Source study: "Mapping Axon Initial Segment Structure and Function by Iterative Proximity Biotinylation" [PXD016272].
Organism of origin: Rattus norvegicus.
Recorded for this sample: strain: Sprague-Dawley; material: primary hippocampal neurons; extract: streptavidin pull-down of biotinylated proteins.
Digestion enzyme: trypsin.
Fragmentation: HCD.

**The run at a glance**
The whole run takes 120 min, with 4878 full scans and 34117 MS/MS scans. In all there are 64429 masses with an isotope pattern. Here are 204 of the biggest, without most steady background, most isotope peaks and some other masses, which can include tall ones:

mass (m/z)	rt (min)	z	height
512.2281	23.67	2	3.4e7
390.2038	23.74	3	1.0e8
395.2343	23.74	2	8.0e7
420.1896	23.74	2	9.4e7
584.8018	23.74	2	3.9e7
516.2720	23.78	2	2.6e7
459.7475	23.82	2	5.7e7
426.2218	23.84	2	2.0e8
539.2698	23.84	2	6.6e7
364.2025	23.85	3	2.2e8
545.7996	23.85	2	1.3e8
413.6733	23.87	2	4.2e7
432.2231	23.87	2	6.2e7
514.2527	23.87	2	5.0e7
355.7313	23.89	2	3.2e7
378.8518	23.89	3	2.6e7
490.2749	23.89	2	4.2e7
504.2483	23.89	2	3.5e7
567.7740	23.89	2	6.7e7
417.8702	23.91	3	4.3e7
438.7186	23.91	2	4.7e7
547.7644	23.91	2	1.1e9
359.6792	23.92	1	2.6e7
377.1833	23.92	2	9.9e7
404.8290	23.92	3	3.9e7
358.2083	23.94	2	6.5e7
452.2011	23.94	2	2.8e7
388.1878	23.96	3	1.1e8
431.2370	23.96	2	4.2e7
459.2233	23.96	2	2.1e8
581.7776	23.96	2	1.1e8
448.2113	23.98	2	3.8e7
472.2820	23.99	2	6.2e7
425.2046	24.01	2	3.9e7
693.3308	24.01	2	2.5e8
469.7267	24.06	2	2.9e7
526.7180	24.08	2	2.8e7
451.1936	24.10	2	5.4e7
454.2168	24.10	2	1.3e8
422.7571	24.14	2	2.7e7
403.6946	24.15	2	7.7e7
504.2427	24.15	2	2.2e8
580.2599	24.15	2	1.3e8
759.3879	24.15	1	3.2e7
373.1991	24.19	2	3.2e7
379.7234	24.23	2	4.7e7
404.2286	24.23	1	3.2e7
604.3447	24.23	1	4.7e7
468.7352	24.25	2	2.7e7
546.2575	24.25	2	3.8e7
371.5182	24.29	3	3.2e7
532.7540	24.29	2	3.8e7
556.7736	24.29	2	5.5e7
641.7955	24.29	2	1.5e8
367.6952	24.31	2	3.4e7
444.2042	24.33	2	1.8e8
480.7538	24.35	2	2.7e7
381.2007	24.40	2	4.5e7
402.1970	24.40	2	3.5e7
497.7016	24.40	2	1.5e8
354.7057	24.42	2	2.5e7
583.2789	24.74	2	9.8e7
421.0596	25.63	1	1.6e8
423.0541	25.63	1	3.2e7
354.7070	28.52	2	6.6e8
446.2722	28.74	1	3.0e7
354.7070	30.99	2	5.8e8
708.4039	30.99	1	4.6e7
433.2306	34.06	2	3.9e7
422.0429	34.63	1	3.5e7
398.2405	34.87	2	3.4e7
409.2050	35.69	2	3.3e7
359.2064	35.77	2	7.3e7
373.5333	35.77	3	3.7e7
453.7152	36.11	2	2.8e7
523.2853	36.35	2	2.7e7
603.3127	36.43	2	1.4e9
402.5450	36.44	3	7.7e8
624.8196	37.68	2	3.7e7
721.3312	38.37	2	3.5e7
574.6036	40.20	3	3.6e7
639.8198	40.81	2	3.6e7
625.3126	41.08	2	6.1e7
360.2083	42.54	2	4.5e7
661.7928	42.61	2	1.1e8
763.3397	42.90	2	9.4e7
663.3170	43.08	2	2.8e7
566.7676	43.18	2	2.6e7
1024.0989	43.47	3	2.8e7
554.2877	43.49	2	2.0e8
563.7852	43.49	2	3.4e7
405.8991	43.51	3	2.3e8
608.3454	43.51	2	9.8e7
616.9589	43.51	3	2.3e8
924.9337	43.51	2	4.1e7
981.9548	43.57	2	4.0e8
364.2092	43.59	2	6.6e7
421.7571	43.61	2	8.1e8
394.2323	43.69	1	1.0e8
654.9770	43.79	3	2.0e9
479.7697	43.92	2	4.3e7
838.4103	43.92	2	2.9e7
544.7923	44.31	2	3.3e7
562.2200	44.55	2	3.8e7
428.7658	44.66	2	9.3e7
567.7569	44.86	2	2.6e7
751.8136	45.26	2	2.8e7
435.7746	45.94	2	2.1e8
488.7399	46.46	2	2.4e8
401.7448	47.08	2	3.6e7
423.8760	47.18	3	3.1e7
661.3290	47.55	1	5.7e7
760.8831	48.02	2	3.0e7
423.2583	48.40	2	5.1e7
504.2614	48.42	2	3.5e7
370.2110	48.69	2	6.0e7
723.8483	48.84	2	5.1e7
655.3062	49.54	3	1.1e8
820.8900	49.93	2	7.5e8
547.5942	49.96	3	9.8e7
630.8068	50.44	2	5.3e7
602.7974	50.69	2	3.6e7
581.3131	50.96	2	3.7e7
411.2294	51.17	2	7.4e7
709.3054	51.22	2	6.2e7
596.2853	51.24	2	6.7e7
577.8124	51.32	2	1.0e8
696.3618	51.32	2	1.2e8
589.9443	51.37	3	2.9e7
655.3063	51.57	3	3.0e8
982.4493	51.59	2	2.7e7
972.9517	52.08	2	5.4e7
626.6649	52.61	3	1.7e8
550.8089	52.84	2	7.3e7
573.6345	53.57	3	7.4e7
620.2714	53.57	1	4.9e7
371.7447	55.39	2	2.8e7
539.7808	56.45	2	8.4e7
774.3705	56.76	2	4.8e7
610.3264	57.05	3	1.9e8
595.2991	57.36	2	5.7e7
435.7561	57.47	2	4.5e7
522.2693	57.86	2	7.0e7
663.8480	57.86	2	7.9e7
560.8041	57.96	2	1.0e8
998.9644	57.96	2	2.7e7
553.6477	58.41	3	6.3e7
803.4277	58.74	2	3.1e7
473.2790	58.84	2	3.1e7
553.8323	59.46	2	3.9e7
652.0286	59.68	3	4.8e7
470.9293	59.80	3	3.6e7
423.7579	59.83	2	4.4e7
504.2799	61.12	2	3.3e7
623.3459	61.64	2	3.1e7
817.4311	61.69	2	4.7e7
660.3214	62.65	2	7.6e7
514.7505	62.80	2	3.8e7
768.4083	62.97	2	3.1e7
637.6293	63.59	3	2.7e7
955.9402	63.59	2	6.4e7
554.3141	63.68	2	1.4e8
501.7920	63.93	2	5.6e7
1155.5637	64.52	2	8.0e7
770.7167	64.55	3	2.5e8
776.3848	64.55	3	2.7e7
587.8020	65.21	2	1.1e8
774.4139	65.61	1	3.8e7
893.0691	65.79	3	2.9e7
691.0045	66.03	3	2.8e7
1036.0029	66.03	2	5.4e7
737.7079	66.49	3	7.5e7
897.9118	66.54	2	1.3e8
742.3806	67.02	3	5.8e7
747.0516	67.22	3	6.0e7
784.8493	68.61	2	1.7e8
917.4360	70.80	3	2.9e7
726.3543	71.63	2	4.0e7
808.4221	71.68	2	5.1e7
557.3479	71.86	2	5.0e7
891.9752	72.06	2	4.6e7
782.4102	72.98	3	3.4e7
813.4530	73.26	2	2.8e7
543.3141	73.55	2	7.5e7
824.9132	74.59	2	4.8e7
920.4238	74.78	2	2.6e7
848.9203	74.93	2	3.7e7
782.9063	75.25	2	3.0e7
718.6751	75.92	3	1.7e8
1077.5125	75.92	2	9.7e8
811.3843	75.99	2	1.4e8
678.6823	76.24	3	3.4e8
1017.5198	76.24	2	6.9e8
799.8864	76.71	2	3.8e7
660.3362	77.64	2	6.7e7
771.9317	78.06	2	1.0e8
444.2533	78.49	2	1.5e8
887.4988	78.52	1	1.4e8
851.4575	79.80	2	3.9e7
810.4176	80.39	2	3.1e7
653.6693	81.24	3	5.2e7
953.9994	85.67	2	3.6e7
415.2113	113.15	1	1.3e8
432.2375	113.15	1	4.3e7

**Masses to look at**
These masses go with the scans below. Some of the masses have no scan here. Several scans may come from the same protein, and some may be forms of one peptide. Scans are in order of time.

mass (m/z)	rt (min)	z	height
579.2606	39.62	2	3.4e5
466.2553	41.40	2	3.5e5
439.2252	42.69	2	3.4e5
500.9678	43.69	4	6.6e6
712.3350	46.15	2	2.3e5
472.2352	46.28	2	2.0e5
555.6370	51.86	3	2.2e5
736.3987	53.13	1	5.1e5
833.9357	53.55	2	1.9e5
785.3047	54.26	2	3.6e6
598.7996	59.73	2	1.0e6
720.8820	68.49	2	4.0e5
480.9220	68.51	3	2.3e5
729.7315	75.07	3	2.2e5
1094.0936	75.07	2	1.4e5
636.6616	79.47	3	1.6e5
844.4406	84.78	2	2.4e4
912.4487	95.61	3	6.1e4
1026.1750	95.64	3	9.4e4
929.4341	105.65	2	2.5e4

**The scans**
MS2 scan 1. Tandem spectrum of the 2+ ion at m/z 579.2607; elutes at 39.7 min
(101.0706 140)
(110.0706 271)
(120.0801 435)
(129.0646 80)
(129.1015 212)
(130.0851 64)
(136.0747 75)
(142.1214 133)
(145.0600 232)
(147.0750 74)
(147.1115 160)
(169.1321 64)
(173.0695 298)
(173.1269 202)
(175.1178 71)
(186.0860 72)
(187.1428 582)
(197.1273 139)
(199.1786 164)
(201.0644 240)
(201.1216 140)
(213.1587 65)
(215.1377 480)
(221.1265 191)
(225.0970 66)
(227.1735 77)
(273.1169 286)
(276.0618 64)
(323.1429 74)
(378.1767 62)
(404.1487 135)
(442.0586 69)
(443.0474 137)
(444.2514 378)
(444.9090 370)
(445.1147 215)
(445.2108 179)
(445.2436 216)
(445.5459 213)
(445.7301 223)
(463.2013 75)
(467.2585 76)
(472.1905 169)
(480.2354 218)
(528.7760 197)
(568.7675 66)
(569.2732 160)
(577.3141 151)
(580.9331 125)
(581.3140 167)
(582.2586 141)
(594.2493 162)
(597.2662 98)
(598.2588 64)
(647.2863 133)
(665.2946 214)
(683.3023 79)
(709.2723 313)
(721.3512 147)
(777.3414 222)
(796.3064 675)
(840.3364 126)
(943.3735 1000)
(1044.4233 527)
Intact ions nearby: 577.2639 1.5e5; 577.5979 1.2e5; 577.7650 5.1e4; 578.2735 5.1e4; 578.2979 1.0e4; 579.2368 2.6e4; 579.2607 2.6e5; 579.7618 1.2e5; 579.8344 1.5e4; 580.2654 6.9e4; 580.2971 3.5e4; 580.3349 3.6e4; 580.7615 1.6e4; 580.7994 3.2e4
Ion assignments: 120.0801: immonium F, 129.1015: y1-H2O, 130.0851: y1-NH3, 147.1115: y1, 187.1428: a2, 197.1273: b2-H2O, 201.1216: y2-NH3, 215.1377: b2, 378.1767: y3, 472.1905: y8 2+, 594.2493: y5, 709.2723: y6, 796.3064: y7, 943.3735: y8, 1044.4233: y9
Top hit: ITFSDSEC(+57.02)AK
Probability correct: 0.99

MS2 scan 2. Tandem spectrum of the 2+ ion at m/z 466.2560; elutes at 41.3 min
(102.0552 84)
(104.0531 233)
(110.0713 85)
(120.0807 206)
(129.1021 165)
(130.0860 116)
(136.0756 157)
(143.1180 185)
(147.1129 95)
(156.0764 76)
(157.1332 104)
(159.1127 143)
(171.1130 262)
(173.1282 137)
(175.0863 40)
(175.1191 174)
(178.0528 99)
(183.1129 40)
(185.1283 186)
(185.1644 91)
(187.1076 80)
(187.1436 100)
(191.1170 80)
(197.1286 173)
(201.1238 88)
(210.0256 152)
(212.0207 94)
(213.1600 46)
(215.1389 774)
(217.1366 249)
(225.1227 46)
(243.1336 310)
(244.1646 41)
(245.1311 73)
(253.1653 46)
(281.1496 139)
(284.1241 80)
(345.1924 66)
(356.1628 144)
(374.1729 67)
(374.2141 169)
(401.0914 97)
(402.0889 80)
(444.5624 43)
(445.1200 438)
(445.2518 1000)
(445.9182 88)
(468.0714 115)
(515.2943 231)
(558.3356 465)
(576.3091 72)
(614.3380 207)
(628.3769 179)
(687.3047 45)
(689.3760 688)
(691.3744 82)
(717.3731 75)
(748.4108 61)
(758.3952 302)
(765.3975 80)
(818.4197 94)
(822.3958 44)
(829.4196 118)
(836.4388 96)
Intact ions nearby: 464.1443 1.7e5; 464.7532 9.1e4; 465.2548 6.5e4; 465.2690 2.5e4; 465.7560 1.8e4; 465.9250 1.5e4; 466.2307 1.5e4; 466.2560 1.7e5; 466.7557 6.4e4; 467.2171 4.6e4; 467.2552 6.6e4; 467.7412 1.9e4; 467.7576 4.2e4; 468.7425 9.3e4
Ion assignments: 102.0552: a1, 104.0531: immonium M, 157.1332: int IA-CO, 175.1191: y1, 185.1283: int IA, 215.1389: a2, 217.1366: int IM-CO, 225.1227: b2-H2O, 243.1336: b2, 245.1311: int IM, 345.1924: y6 2+, 356.1628: b3-H2O, 374.1729: b3, 374.2141: y3, 445.2518: y4, 558.3356: y5, 689.3760: y6
Top hit: EIMIAAQR
Probability correct: 0.99

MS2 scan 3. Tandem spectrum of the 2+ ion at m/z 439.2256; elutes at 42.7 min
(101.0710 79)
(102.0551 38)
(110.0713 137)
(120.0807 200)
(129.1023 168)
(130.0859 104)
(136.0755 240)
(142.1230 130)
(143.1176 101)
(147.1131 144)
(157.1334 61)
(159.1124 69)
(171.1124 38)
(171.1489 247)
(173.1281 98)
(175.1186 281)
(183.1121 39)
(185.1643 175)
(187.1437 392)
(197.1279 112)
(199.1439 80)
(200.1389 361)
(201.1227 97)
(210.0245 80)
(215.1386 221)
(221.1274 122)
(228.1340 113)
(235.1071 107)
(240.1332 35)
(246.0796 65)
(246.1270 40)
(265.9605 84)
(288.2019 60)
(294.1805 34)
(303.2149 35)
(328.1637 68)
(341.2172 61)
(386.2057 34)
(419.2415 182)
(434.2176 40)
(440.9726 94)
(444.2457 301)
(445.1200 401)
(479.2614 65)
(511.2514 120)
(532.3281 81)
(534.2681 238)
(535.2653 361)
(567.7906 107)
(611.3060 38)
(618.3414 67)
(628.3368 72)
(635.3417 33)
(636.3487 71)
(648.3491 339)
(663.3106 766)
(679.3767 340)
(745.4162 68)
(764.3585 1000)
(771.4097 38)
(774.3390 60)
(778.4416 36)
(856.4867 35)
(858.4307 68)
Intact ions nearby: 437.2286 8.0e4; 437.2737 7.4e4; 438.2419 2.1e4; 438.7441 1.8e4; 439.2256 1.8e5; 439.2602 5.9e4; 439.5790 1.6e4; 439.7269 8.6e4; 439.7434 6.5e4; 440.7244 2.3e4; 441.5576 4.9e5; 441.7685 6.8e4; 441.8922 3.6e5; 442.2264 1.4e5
Ion assignments: 102.0551: immonium E, 175.1186: y1, 187.1437: a2, 197.1279: b2-H2O, 215.1386: b2, 288.2019: y2, 419.2415: y3, 534.2681: y4, 663.3106: y5, 764.3585: y6
Top hit: ITEDMLR
Probability correct: 0.99

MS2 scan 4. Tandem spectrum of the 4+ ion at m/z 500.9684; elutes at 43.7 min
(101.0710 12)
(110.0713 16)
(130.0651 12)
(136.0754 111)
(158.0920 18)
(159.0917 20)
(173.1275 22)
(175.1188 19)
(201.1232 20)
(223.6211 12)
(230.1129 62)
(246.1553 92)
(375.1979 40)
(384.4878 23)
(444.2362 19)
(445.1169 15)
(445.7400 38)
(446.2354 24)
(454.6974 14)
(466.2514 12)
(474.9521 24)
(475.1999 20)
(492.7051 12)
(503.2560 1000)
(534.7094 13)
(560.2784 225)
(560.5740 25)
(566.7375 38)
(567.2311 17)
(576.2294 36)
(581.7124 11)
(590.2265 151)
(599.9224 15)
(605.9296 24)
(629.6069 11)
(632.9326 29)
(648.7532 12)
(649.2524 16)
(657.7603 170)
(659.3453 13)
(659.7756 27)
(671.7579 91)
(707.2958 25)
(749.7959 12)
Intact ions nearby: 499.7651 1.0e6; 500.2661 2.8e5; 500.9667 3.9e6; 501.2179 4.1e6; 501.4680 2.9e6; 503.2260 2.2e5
Ion assignments: none made
Top hit: none found

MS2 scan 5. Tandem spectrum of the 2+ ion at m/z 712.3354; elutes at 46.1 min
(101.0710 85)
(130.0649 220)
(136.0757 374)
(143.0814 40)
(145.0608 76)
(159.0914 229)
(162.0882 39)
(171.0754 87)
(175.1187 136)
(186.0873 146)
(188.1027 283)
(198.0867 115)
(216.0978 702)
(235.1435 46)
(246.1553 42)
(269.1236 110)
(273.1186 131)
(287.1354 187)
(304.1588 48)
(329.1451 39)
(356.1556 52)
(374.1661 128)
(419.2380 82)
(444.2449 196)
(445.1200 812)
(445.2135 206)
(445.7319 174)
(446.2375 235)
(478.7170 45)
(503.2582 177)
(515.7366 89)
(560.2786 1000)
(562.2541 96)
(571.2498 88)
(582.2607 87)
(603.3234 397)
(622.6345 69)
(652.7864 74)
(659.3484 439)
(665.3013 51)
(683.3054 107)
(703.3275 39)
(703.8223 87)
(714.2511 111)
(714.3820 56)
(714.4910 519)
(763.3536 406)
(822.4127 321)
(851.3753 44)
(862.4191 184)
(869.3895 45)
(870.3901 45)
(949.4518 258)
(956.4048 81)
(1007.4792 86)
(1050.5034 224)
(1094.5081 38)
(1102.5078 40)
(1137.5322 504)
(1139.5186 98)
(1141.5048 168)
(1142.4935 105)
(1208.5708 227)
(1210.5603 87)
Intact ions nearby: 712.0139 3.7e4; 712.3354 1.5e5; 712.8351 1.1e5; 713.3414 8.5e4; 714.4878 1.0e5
Ion assignments: 175.1187: y1, 188.1027: a2, 198.0867: b2-H2O, 216.0978: b2, 269.1236: b3-H2O, 287.1354: b3, 356.1556: b4-H2O, 374.1661: b4, 419.2380: y3, 603.3234: y5, 703.3275: precursor-H2O 2+, 703.8223: precursor-NH3 2+, 763.3536: y6, 862.4191: y7, 949.4518: y8, 1050.5034: y9, 1137.5322: y10, 1208.5708: y11
Top hit: NTASTSVC(+57.02)PSPFR
Probability correct: 0.99

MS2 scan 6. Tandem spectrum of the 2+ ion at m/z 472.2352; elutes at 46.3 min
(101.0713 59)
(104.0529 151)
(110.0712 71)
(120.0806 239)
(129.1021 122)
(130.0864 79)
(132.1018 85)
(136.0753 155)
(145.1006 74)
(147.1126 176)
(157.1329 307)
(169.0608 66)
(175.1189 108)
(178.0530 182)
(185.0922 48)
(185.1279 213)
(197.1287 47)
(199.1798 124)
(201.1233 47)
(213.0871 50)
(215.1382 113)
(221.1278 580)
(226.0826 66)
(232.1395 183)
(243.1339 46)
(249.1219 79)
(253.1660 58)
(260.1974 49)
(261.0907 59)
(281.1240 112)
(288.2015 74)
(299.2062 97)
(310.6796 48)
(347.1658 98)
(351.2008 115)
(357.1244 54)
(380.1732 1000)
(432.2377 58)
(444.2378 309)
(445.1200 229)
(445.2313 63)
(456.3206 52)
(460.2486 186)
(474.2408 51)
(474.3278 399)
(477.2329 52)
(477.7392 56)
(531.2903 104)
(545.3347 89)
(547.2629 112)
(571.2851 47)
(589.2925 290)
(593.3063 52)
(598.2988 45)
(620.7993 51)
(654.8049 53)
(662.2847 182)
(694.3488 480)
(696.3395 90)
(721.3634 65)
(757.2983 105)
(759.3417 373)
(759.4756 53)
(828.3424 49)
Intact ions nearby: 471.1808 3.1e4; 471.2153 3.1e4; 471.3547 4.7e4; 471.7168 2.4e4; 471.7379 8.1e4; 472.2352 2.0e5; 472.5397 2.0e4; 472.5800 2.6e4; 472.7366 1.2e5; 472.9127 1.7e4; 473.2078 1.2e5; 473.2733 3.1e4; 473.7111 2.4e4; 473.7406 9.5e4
Ion assignments: 157.1329: a2, 175.1189: y1, 185.1279: b2, 380.1732: y6 2+, 432.2377: y3, 547.2629: y4, 662.2847: y5, 759.3417: y6
Top hit: LAPDDAWR
Probability correct: 0.99

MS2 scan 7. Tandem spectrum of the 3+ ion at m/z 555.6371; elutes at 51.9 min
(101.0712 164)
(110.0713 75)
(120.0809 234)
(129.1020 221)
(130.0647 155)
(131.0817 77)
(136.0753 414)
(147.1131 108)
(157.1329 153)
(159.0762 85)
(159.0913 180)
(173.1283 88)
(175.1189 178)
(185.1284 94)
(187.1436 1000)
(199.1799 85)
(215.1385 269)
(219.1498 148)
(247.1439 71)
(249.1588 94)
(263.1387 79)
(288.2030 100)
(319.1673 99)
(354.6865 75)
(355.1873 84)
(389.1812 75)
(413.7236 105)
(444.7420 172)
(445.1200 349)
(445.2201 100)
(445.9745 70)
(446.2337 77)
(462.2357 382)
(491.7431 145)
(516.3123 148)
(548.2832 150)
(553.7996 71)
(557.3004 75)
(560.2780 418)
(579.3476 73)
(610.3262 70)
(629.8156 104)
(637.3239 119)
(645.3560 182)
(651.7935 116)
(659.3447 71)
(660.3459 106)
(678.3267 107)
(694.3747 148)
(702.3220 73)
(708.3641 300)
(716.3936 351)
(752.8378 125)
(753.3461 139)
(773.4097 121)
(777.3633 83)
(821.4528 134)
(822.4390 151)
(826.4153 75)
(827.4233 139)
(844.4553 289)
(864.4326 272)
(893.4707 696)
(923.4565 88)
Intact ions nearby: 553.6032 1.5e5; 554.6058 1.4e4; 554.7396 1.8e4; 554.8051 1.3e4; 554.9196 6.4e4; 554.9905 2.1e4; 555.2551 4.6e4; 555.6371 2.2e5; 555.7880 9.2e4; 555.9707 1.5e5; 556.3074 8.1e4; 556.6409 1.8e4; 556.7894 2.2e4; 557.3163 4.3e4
Ion assignments: 101.0712: immonium Q, 175.1189: y1, 288.2030: y2, 319.1673: b6 2+, 354.6865: b7 2+, 413.7236: y7-H2O 2+, 516.3123: y4, 637.3239: b6, 645.3560: y5, 708.3641: b7, 716.3936: y6, 821.4528: b8, 827.4233: y7-NH3, 844.4553: y7
Top hit: KPGEPQALQAEEVLR
Probability correct: 0.99
Further peaks fit a co-eluting peptide: TIAQDYGVLK [z=2] - 147.1131: y1, 215.1385: b2, 579.3476: y5, 694.3747: y6, 822.4390: y7, 893.4707: y8

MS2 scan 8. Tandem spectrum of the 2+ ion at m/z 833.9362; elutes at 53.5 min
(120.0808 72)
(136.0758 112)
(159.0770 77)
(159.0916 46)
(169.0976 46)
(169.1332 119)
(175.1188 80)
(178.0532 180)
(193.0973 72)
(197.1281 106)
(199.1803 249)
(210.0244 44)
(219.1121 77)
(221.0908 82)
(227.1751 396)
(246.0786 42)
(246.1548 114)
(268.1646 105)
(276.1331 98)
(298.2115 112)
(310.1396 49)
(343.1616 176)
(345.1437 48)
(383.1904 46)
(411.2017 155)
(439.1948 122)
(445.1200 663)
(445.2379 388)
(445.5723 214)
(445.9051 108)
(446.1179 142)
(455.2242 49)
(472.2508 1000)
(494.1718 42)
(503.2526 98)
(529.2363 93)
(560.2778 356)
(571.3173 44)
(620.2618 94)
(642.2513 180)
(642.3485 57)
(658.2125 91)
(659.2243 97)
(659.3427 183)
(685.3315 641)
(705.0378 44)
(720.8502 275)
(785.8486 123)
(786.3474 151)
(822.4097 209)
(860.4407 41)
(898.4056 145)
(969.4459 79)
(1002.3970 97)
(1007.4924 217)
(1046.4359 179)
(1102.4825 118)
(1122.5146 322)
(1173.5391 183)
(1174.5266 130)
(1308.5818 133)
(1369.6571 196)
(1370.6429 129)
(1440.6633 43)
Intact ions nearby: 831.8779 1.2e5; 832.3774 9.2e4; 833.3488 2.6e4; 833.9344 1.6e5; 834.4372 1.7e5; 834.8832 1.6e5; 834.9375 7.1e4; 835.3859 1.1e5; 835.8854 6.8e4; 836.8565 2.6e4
Ion assignments: 199.1803: a2, 227.1751: b2, 268.1646: int APV, 298.2115: b3, 383.1904: int PVAD, 455.2242: y4-NH3, 472.2508: y4, 571.3173: y5, 685.3315: y13 2+, 720.8502: y14 2+, 1007.4924: b10-H2O, 1173.5391: y11, 1369.6571: y13
Top hit: LIAPVADDETAVPNNK
Probability correct: 0.90

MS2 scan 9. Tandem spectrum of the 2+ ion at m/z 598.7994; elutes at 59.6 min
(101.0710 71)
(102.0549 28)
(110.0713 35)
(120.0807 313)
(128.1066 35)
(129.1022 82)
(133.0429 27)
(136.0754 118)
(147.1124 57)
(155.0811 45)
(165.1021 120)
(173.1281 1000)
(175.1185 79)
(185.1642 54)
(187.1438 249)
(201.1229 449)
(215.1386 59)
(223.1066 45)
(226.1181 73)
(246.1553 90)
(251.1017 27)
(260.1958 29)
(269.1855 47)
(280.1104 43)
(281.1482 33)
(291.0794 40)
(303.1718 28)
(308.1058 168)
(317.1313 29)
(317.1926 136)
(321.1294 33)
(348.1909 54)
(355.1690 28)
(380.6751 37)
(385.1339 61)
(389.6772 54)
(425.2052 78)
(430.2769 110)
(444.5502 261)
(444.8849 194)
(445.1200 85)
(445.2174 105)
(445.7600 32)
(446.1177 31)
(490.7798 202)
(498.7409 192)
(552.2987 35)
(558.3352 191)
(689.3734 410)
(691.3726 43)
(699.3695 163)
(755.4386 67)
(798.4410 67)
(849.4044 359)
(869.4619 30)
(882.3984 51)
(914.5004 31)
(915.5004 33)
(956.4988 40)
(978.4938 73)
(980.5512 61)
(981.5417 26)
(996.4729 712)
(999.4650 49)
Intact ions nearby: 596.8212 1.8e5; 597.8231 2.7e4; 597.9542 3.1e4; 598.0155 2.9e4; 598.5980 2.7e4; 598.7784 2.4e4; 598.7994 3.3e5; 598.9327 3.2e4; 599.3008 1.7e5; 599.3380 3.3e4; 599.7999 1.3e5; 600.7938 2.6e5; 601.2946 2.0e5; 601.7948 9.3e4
Ion assignments: 101.0710: immonium Q, 120.0807: immonium F, 133.0429: immonium C(cam), 173.1281: a2, 175.1185: y1, 201.1229: b2, 246.1553: y2, 280.1104: int FC(+57.02)-CO, 308.1058: int FC(+57.02), 317.1926: y3, 348.1909: b3, 425.2052: y7 2+, 430.2769: y4, 498.7409: y8 2+, 558.3352: y5, 689.3734: y6, 849.4044: y7, 996.4729: y8
Top hit: TVFC(+57.02)MQLAAR
Probability correct: 0.99

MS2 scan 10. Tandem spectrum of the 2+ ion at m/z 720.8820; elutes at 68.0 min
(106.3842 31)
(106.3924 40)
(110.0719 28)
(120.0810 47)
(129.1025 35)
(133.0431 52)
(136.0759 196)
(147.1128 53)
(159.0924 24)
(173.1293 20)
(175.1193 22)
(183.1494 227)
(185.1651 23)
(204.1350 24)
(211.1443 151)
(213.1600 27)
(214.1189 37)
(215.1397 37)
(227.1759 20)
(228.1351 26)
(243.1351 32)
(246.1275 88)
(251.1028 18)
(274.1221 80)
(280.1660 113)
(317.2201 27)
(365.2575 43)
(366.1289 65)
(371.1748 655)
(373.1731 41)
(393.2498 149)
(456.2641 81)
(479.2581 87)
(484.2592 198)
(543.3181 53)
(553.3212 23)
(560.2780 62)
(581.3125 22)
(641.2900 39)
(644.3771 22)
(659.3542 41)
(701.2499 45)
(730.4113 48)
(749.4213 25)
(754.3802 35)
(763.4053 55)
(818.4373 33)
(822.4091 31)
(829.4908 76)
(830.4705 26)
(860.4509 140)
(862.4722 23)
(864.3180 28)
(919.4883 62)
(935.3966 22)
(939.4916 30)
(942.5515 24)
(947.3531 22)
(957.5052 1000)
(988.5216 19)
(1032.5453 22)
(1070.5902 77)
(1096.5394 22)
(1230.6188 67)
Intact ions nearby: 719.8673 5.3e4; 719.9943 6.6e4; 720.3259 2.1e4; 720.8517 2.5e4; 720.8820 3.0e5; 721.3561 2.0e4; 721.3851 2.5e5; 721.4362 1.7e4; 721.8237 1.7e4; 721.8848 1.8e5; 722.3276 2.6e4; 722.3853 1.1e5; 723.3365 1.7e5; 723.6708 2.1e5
Ion assignments: 129.1025: y1-H2O, 133.0431: immonium C(cam), 136.0759: immonium Y, 147.1128: y1, 183.1494: a2, 204.1350: y2, 211.1443: b2, 246.1275: int IC(+57.02)-CO, 274.1221: int IC(+57.02), 317.2201: y3, 371.1748: b3, 456.2641: a4, 479.2581: y9 2+, 484.2592: b4, 553.3212: a5, 581.3125: b5, 641.2900: int PPPYAD, 763.4053: y7, 860.4509: y8, 939.4916: y9-H2O, 957.5052: y9, 1070.5902: y10, 1230.6188: y11
Top hit: PIC(+57.02)IPPPYADLGK
Probability correct: 0.99

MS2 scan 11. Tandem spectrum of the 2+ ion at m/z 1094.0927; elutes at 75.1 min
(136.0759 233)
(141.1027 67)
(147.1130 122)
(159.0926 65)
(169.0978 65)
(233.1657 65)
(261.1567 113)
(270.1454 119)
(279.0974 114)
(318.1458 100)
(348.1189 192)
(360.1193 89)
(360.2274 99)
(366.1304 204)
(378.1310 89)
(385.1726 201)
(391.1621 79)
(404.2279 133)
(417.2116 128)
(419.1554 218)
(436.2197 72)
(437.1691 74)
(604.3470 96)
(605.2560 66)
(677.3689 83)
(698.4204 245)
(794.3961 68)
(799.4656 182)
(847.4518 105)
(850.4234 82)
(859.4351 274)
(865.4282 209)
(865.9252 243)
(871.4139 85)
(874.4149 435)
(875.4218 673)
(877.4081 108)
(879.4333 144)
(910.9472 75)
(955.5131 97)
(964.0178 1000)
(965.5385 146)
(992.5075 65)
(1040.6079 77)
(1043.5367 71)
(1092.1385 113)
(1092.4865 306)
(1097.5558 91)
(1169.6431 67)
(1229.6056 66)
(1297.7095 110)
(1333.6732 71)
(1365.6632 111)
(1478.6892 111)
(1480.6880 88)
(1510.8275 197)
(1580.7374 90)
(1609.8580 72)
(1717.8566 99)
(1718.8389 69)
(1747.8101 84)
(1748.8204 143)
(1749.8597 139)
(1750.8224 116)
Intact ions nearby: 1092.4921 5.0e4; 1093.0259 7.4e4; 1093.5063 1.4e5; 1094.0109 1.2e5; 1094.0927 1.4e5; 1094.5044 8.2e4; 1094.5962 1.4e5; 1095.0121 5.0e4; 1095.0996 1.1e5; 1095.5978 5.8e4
Ion assignments: 136.0759: immonium Y, 147.1130: y1, 233.1657: a2, 261.1567: b2, 270.1454: int TPA, 318.1458: int PGY, 360.2274: y3, 417.2116: int PGYV, 677.3689: b6, 698.4204: y7, 799.4656: y8, 955.5131: y20-NH3 2+, 964.0178: y20 2+, 1040.6079: y11, 1169.6431: y12, 1297.7095: y13, 1510.8275: y16
Top hit: FLPGYVGGVQEGAITPAGIVNK
Probability correct: 0.90

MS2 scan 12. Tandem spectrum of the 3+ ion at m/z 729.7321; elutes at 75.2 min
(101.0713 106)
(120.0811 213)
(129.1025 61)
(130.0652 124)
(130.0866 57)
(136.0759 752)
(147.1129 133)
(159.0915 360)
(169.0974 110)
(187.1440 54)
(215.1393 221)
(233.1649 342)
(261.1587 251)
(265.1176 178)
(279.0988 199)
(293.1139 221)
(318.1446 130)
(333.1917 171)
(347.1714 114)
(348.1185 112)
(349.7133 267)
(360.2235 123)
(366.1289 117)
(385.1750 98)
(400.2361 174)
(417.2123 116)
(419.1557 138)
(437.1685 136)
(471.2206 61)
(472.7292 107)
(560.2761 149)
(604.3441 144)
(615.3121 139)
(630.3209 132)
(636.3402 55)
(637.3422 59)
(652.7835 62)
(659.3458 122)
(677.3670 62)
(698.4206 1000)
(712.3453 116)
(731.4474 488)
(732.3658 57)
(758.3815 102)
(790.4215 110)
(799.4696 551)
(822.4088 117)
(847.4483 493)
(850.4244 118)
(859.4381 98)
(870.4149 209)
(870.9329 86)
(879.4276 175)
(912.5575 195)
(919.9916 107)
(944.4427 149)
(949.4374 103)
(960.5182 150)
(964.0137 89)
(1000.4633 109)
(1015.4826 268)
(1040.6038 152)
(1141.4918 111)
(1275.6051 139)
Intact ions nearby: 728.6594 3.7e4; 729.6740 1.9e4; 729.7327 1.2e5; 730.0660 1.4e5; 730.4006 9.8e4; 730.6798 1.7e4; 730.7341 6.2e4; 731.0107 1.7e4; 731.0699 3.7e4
Same neutral mass as scan 11, at another charge and at about the same time. The peaks in common include scan 11's b2, b6, y1, y3, y7, y8, y11 and y20 2+.
Ion assignments: 101.0713: immonium Q, 120.0811: immonium F, 129.1025: y1-H2O, 130.0866: y1-NH3, 136.0759: immonium Y, 147.1129: y1, 169.0974: int PA, 187.1440: int IT-CO, 215.1393: int IT, 233.1649: a2, 261.1587: b2, 318.1446: int PGY, 349.7133: y7 2+, 360.2235: y3, 400.2361: y8 2+, 417.2123: int PGYV, 560.2761: b5-H2O, 659.3458: b6-H2O, 677.3670: b6, 698.4206: y7, 799.4696: y8, 912.5575: y9, 964.0137: y20 2+, 1040.6038: y11
Top hit: FLPGYVGGVQEGAITPAGIVNK
Probability correct: 0.90

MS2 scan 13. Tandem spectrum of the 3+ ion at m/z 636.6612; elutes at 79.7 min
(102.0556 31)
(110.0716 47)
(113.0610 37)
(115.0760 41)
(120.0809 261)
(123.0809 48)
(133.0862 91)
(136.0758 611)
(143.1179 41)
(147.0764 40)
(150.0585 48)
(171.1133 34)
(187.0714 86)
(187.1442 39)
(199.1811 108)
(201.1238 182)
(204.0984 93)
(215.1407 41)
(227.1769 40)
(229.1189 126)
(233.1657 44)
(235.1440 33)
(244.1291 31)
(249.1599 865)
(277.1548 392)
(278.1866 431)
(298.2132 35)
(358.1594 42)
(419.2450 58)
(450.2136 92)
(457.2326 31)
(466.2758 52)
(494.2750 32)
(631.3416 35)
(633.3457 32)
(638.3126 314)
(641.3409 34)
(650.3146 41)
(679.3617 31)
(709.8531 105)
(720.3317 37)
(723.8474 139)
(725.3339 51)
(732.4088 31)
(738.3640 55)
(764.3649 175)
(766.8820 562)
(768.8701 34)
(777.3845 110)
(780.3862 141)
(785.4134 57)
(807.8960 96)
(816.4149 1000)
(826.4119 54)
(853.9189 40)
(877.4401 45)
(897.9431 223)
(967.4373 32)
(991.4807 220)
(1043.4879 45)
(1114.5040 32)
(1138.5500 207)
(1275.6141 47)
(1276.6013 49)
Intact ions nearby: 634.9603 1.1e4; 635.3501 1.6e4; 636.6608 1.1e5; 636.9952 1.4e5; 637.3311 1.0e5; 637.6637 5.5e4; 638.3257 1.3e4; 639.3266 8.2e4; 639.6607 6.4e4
Ion assignments: 102.0556: immonium E, 110.0716: immonium H, 120.0809: immonium F, 136.0758: immonium Y, 187.1442: int IT-CO, 201.1238: int SL, 215.1407: int IT, 244.1291: int VGS, 249.1599: a2, 277.1548: b2, 419.2450: y3, 638.3126: y10 2+, 738.3640: y12 2+, 764.3649: y6, 766.8820: y13 2+, 807.8960: y14-NH3 2+, 816.4149: y14 2+, 877.4401: y7, 897.9431: y15 2+, 991.4807: y8, 1138.5500: y9, 1275.6141: y10
Top hit: LYVGSLHFNITEDMLR
Probability correct: 0.99

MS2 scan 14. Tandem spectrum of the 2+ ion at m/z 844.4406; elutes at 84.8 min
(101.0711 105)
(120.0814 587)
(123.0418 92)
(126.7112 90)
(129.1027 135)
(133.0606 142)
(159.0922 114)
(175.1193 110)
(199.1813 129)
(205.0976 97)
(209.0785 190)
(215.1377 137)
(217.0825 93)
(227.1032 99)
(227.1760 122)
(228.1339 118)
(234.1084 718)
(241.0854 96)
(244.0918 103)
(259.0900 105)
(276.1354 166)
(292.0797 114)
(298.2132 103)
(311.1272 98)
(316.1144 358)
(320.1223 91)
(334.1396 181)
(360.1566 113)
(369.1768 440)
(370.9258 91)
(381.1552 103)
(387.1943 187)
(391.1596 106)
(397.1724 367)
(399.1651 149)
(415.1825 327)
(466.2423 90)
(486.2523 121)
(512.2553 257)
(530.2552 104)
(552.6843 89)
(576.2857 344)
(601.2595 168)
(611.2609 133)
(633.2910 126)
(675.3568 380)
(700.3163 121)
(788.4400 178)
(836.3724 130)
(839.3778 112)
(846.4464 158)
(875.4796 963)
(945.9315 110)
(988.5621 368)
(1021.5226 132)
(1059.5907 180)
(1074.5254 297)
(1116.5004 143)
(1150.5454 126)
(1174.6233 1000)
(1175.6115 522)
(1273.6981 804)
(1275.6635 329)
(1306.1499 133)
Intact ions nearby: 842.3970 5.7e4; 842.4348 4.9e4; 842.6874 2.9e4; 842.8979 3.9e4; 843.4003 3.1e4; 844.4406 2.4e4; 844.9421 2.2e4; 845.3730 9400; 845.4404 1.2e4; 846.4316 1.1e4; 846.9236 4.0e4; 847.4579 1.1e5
Ion assignments: 101.0711: immonium Q, 175.1193: y1, 241.0854: b2-H2O, 259.0900: b2, 316.1144: b3, 397.1724: b4-H2O, 415.1825: b4, 576.2857: y4, 611.2609: b6-H2O, 675.3568: y5, 700.3163: b7, 788.4400: y6, 875.4796: y7, 988.5621: y8, 1059.5907: y9, 1174.6233: y10, 1273.6981: y11
Top hit: EEGVVDALSIVC(+57.02)QLR
Probability correct: 0.99

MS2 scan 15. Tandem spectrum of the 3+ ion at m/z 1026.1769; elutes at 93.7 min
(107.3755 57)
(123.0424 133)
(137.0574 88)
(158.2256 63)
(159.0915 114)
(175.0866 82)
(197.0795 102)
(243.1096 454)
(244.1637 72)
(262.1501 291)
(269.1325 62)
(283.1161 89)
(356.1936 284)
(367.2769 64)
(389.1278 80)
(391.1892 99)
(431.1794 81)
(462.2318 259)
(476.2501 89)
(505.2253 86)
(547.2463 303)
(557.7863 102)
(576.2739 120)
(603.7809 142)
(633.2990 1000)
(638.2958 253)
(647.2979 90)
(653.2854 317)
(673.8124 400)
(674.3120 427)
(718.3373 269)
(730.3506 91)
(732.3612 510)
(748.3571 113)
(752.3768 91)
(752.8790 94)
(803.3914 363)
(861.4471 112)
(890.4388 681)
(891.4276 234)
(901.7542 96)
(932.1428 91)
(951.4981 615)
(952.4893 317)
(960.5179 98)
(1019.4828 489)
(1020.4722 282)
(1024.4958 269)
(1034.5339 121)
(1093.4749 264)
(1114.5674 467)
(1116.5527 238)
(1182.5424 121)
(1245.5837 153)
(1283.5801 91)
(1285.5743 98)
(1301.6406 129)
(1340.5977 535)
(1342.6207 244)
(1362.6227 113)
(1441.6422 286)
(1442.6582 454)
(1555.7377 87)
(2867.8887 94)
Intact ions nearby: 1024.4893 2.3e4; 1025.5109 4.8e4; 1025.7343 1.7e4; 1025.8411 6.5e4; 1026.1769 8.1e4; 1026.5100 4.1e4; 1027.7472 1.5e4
Ion assignments: none made
Top hit: no peptide assigned

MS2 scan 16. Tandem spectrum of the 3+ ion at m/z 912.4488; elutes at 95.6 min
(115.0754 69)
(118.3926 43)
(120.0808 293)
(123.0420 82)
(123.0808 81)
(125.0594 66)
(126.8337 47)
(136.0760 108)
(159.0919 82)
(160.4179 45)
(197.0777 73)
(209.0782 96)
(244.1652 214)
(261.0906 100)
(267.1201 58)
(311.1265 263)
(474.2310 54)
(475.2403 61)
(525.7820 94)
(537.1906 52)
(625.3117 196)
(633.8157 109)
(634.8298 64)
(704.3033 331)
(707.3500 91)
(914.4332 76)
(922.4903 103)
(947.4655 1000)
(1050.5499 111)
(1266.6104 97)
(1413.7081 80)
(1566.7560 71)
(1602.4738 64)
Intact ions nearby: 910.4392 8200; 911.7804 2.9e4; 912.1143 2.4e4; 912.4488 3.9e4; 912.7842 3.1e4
Ion assignments: 120.0808: immonium F, 244.1652: y2, 261.0906: int ME, 474.2310: y8 2+, 525.7820: b10 2+, 625.3117: b12-NH3 2+, 633.8157: b12 2+, 704.3033: int PMNFVD, 707.3500: b13 2+, 922.4903: b9, 947.4655: y8, 1050.5499: b10, 1266.6104: b12, 1413.7081: b13
Top hit: DVVASSHLLQSEFMEIPMNFVDPK isolated at M+2
Probability correct: 0.90

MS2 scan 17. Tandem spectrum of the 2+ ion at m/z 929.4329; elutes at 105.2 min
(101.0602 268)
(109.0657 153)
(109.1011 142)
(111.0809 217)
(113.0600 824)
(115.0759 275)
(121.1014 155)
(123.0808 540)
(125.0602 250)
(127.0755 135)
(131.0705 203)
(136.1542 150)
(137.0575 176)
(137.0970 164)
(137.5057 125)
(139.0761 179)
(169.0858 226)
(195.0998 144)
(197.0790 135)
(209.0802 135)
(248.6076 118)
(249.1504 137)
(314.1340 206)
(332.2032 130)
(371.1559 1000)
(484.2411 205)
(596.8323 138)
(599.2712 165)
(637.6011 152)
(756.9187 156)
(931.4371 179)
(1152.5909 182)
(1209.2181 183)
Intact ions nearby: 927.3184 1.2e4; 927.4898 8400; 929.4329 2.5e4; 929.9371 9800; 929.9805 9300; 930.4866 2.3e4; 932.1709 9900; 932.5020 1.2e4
Ion assignments: none made
Top hit: unidentified

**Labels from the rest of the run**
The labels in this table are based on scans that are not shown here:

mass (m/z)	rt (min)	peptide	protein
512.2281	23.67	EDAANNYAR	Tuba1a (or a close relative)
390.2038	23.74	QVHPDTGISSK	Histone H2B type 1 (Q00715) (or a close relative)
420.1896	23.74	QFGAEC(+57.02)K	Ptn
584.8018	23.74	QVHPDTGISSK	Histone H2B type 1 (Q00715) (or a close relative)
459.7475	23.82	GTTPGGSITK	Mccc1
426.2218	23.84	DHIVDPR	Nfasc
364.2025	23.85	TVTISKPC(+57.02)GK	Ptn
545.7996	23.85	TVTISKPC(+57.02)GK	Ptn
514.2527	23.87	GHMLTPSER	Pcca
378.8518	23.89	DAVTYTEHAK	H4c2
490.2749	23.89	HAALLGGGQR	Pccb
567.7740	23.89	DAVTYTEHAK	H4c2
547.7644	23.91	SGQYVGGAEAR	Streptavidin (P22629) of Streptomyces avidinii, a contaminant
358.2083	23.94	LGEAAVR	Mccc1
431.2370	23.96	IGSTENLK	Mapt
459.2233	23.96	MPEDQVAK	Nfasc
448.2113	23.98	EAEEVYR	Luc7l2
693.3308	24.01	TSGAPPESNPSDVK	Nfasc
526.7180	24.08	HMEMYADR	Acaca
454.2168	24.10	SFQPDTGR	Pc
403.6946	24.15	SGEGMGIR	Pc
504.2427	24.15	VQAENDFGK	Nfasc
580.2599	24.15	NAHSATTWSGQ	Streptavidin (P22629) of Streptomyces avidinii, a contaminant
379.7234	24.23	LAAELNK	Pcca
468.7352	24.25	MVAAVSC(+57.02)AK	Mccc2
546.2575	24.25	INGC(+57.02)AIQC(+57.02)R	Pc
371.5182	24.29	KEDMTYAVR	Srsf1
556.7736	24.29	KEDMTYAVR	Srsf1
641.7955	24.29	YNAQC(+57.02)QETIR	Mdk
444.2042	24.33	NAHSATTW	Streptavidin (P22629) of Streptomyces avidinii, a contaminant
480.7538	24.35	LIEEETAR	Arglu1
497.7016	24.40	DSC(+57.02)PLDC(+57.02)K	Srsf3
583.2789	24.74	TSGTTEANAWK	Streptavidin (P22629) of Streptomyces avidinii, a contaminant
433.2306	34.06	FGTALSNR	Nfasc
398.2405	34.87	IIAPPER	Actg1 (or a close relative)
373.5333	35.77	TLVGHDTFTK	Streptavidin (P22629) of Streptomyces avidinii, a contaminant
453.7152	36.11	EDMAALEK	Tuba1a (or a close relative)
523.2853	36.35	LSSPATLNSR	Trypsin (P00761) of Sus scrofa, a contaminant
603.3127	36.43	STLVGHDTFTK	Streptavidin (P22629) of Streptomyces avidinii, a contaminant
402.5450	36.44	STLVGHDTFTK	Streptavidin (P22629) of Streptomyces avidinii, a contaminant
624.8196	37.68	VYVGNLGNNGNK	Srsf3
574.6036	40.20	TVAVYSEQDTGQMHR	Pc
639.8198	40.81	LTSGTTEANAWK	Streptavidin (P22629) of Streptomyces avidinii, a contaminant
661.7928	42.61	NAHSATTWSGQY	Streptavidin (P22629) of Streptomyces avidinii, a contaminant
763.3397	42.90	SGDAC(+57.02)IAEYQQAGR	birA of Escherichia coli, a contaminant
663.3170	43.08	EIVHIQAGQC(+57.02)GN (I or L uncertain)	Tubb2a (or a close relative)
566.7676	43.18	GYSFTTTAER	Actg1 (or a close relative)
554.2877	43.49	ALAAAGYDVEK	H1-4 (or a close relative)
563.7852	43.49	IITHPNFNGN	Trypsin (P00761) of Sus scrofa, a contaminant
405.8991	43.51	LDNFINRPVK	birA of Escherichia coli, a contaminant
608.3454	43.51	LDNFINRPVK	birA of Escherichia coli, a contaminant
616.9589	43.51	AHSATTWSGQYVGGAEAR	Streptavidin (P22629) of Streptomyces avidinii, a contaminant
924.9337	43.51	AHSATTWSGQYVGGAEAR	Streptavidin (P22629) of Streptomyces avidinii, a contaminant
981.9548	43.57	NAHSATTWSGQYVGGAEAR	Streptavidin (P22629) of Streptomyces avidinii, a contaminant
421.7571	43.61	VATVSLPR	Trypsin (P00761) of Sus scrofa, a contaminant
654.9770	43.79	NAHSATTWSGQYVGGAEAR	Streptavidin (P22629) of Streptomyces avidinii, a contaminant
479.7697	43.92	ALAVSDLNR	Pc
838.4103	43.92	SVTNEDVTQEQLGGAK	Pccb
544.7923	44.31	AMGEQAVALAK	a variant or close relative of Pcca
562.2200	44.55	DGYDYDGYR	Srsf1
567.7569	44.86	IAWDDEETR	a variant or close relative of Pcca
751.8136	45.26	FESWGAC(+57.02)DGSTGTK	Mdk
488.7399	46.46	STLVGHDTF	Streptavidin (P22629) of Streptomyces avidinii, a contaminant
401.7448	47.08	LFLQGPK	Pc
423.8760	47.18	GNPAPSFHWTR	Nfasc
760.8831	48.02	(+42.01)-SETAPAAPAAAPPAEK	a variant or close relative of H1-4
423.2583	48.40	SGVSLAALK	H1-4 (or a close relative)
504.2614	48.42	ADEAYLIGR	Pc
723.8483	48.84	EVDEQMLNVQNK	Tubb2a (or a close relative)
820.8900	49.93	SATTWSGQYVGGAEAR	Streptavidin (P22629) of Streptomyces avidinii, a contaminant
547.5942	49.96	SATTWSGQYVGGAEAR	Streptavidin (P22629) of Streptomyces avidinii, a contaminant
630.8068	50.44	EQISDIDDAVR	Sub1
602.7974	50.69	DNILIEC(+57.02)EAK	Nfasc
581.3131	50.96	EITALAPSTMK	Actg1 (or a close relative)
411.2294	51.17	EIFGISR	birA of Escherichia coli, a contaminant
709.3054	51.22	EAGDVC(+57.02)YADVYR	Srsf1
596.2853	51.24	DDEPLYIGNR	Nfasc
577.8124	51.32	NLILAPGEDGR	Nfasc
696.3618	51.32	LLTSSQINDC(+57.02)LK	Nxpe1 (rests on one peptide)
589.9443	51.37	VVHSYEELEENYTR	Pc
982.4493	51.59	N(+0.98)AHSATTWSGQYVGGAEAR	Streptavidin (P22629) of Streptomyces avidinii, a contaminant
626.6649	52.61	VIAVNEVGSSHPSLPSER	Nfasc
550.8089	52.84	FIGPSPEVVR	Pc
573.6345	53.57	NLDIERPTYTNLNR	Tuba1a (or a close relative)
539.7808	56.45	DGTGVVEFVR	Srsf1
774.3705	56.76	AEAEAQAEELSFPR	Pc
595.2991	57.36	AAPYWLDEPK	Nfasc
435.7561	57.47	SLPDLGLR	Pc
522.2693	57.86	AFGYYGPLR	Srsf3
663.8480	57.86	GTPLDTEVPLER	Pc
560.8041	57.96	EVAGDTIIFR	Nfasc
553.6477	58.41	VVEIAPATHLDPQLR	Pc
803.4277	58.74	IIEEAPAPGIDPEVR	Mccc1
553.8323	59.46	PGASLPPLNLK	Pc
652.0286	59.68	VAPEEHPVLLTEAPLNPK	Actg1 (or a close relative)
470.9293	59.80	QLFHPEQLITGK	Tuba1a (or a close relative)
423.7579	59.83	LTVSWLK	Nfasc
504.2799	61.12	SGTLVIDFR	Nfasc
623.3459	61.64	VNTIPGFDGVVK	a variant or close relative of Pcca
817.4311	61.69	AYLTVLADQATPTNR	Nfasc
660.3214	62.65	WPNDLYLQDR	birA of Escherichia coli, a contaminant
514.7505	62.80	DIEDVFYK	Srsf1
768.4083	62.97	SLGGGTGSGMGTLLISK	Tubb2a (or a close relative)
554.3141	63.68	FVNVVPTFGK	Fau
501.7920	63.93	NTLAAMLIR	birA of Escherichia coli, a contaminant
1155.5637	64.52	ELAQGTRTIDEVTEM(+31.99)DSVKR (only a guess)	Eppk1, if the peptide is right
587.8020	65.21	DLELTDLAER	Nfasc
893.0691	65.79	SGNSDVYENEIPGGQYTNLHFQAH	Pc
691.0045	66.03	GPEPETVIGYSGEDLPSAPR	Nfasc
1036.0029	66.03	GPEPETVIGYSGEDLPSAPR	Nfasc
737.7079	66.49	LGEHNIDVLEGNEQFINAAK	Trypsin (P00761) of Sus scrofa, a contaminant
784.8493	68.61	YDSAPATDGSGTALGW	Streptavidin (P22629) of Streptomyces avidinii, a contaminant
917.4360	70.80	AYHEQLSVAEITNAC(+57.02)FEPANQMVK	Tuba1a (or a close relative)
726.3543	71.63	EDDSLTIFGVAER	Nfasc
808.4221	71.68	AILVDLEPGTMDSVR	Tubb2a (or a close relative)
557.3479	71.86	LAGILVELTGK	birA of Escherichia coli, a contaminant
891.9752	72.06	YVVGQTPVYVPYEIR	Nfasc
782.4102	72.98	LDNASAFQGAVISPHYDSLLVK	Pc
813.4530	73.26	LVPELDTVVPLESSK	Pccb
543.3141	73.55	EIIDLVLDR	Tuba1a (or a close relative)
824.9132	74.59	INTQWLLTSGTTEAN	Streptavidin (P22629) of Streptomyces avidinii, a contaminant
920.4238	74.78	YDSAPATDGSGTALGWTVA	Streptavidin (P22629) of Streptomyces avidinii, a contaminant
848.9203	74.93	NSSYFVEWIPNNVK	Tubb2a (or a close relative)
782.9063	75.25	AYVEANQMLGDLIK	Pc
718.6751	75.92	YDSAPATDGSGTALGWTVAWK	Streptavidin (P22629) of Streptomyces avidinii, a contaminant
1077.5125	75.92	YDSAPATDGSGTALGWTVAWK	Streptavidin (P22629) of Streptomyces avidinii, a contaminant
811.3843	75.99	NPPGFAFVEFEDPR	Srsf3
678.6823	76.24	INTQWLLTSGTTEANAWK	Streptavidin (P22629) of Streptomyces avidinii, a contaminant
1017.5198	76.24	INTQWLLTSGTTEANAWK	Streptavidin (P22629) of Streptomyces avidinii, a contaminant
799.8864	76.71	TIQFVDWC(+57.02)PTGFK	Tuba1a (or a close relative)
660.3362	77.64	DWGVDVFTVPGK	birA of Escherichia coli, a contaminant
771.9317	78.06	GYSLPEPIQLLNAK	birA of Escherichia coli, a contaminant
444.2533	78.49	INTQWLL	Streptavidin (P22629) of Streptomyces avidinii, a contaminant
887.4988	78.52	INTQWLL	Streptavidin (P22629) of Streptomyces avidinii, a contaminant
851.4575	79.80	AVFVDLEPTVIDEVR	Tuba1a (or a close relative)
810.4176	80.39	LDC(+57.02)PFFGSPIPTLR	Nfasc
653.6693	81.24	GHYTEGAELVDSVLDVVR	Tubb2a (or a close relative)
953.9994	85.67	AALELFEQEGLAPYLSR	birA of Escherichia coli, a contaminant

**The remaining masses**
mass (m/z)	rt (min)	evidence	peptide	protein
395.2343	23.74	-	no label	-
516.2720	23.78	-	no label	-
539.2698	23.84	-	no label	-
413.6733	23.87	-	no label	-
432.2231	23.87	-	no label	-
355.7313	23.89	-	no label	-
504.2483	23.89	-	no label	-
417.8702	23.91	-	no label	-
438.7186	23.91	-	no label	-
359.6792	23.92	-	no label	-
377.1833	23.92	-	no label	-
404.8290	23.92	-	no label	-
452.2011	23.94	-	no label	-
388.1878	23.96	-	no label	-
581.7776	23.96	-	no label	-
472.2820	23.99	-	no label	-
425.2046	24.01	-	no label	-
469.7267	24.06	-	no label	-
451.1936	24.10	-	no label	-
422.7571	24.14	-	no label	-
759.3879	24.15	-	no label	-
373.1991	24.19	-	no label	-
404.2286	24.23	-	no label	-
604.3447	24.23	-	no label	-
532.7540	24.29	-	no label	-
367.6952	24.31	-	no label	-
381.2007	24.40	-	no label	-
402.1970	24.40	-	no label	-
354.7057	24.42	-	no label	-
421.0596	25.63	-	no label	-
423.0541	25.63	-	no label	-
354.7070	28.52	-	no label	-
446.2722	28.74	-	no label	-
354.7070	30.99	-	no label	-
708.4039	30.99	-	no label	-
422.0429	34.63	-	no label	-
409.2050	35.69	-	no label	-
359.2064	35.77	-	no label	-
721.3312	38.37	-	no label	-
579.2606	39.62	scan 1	ITFSDSEC(+57.02)AK	Rbm39
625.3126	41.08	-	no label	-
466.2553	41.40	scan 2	EIMIAAQR	Cox5b
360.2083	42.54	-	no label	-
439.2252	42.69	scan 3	ITEDMLR	Rbm39
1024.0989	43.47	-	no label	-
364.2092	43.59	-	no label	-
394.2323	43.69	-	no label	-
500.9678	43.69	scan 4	no label	-
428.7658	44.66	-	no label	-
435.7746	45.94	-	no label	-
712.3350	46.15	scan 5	NTASTSVC(+57.02)PSPFR	Ptprr
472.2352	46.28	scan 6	LAPDDAWR	Usp31
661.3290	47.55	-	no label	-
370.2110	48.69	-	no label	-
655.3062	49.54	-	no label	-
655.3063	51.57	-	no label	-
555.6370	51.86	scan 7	KPGEPQALQAEEVLR	Ptprr
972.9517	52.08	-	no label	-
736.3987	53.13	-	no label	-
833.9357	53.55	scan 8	LIAPVADDETAVPNNK	Ldhb
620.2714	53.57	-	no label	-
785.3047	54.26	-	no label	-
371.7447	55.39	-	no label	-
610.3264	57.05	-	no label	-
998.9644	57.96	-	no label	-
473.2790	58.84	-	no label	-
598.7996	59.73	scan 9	TVFC(+57.02)MQLAAR	Rbm39
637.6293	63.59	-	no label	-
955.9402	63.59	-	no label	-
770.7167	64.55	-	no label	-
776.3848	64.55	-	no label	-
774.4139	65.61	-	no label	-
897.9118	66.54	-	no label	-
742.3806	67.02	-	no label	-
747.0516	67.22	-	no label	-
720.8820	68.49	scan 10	PIC(+57.02)IPPPYADLGK	Vdac2
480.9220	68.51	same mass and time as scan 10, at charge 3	PIC(+57.02)IPPPYADLGK	Vdac2
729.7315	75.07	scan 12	FLPGYVGGVQEGAITPAGIVNK	Dhcr7
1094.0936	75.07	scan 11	FLPGYVGGVQEGAITPAGIVNK	Dhcr7
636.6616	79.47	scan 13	LYVGSLHFNITEDMLR	Rbm39
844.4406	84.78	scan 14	EEGVVDALSIVC(+57.02)QLR	Ptprr
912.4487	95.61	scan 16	DVVASSHLLQSEFMEIPMNFVDPK isolated at M+2	Ptprr
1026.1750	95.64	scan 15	no label	-
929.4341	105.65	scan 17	no label	-
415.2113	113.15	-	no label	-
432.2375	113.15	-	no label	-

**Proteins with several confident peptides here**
- Scans 1, 3, 9 and 13: 4 peptides of RNA-binding protein 39 (Rbm39, Q5BJP4). These scans cover residues 154-163, 252-267 and 296-305 of its 524 residues.
- Scans 5, 7, 14 and 16: 4 peptides of Receptor-type tyrosine-protein phosphatase R (Ptprr, O08617). These scans cover residues 172-186, 314-326, 384-407 and 609-623 of its 656 residues.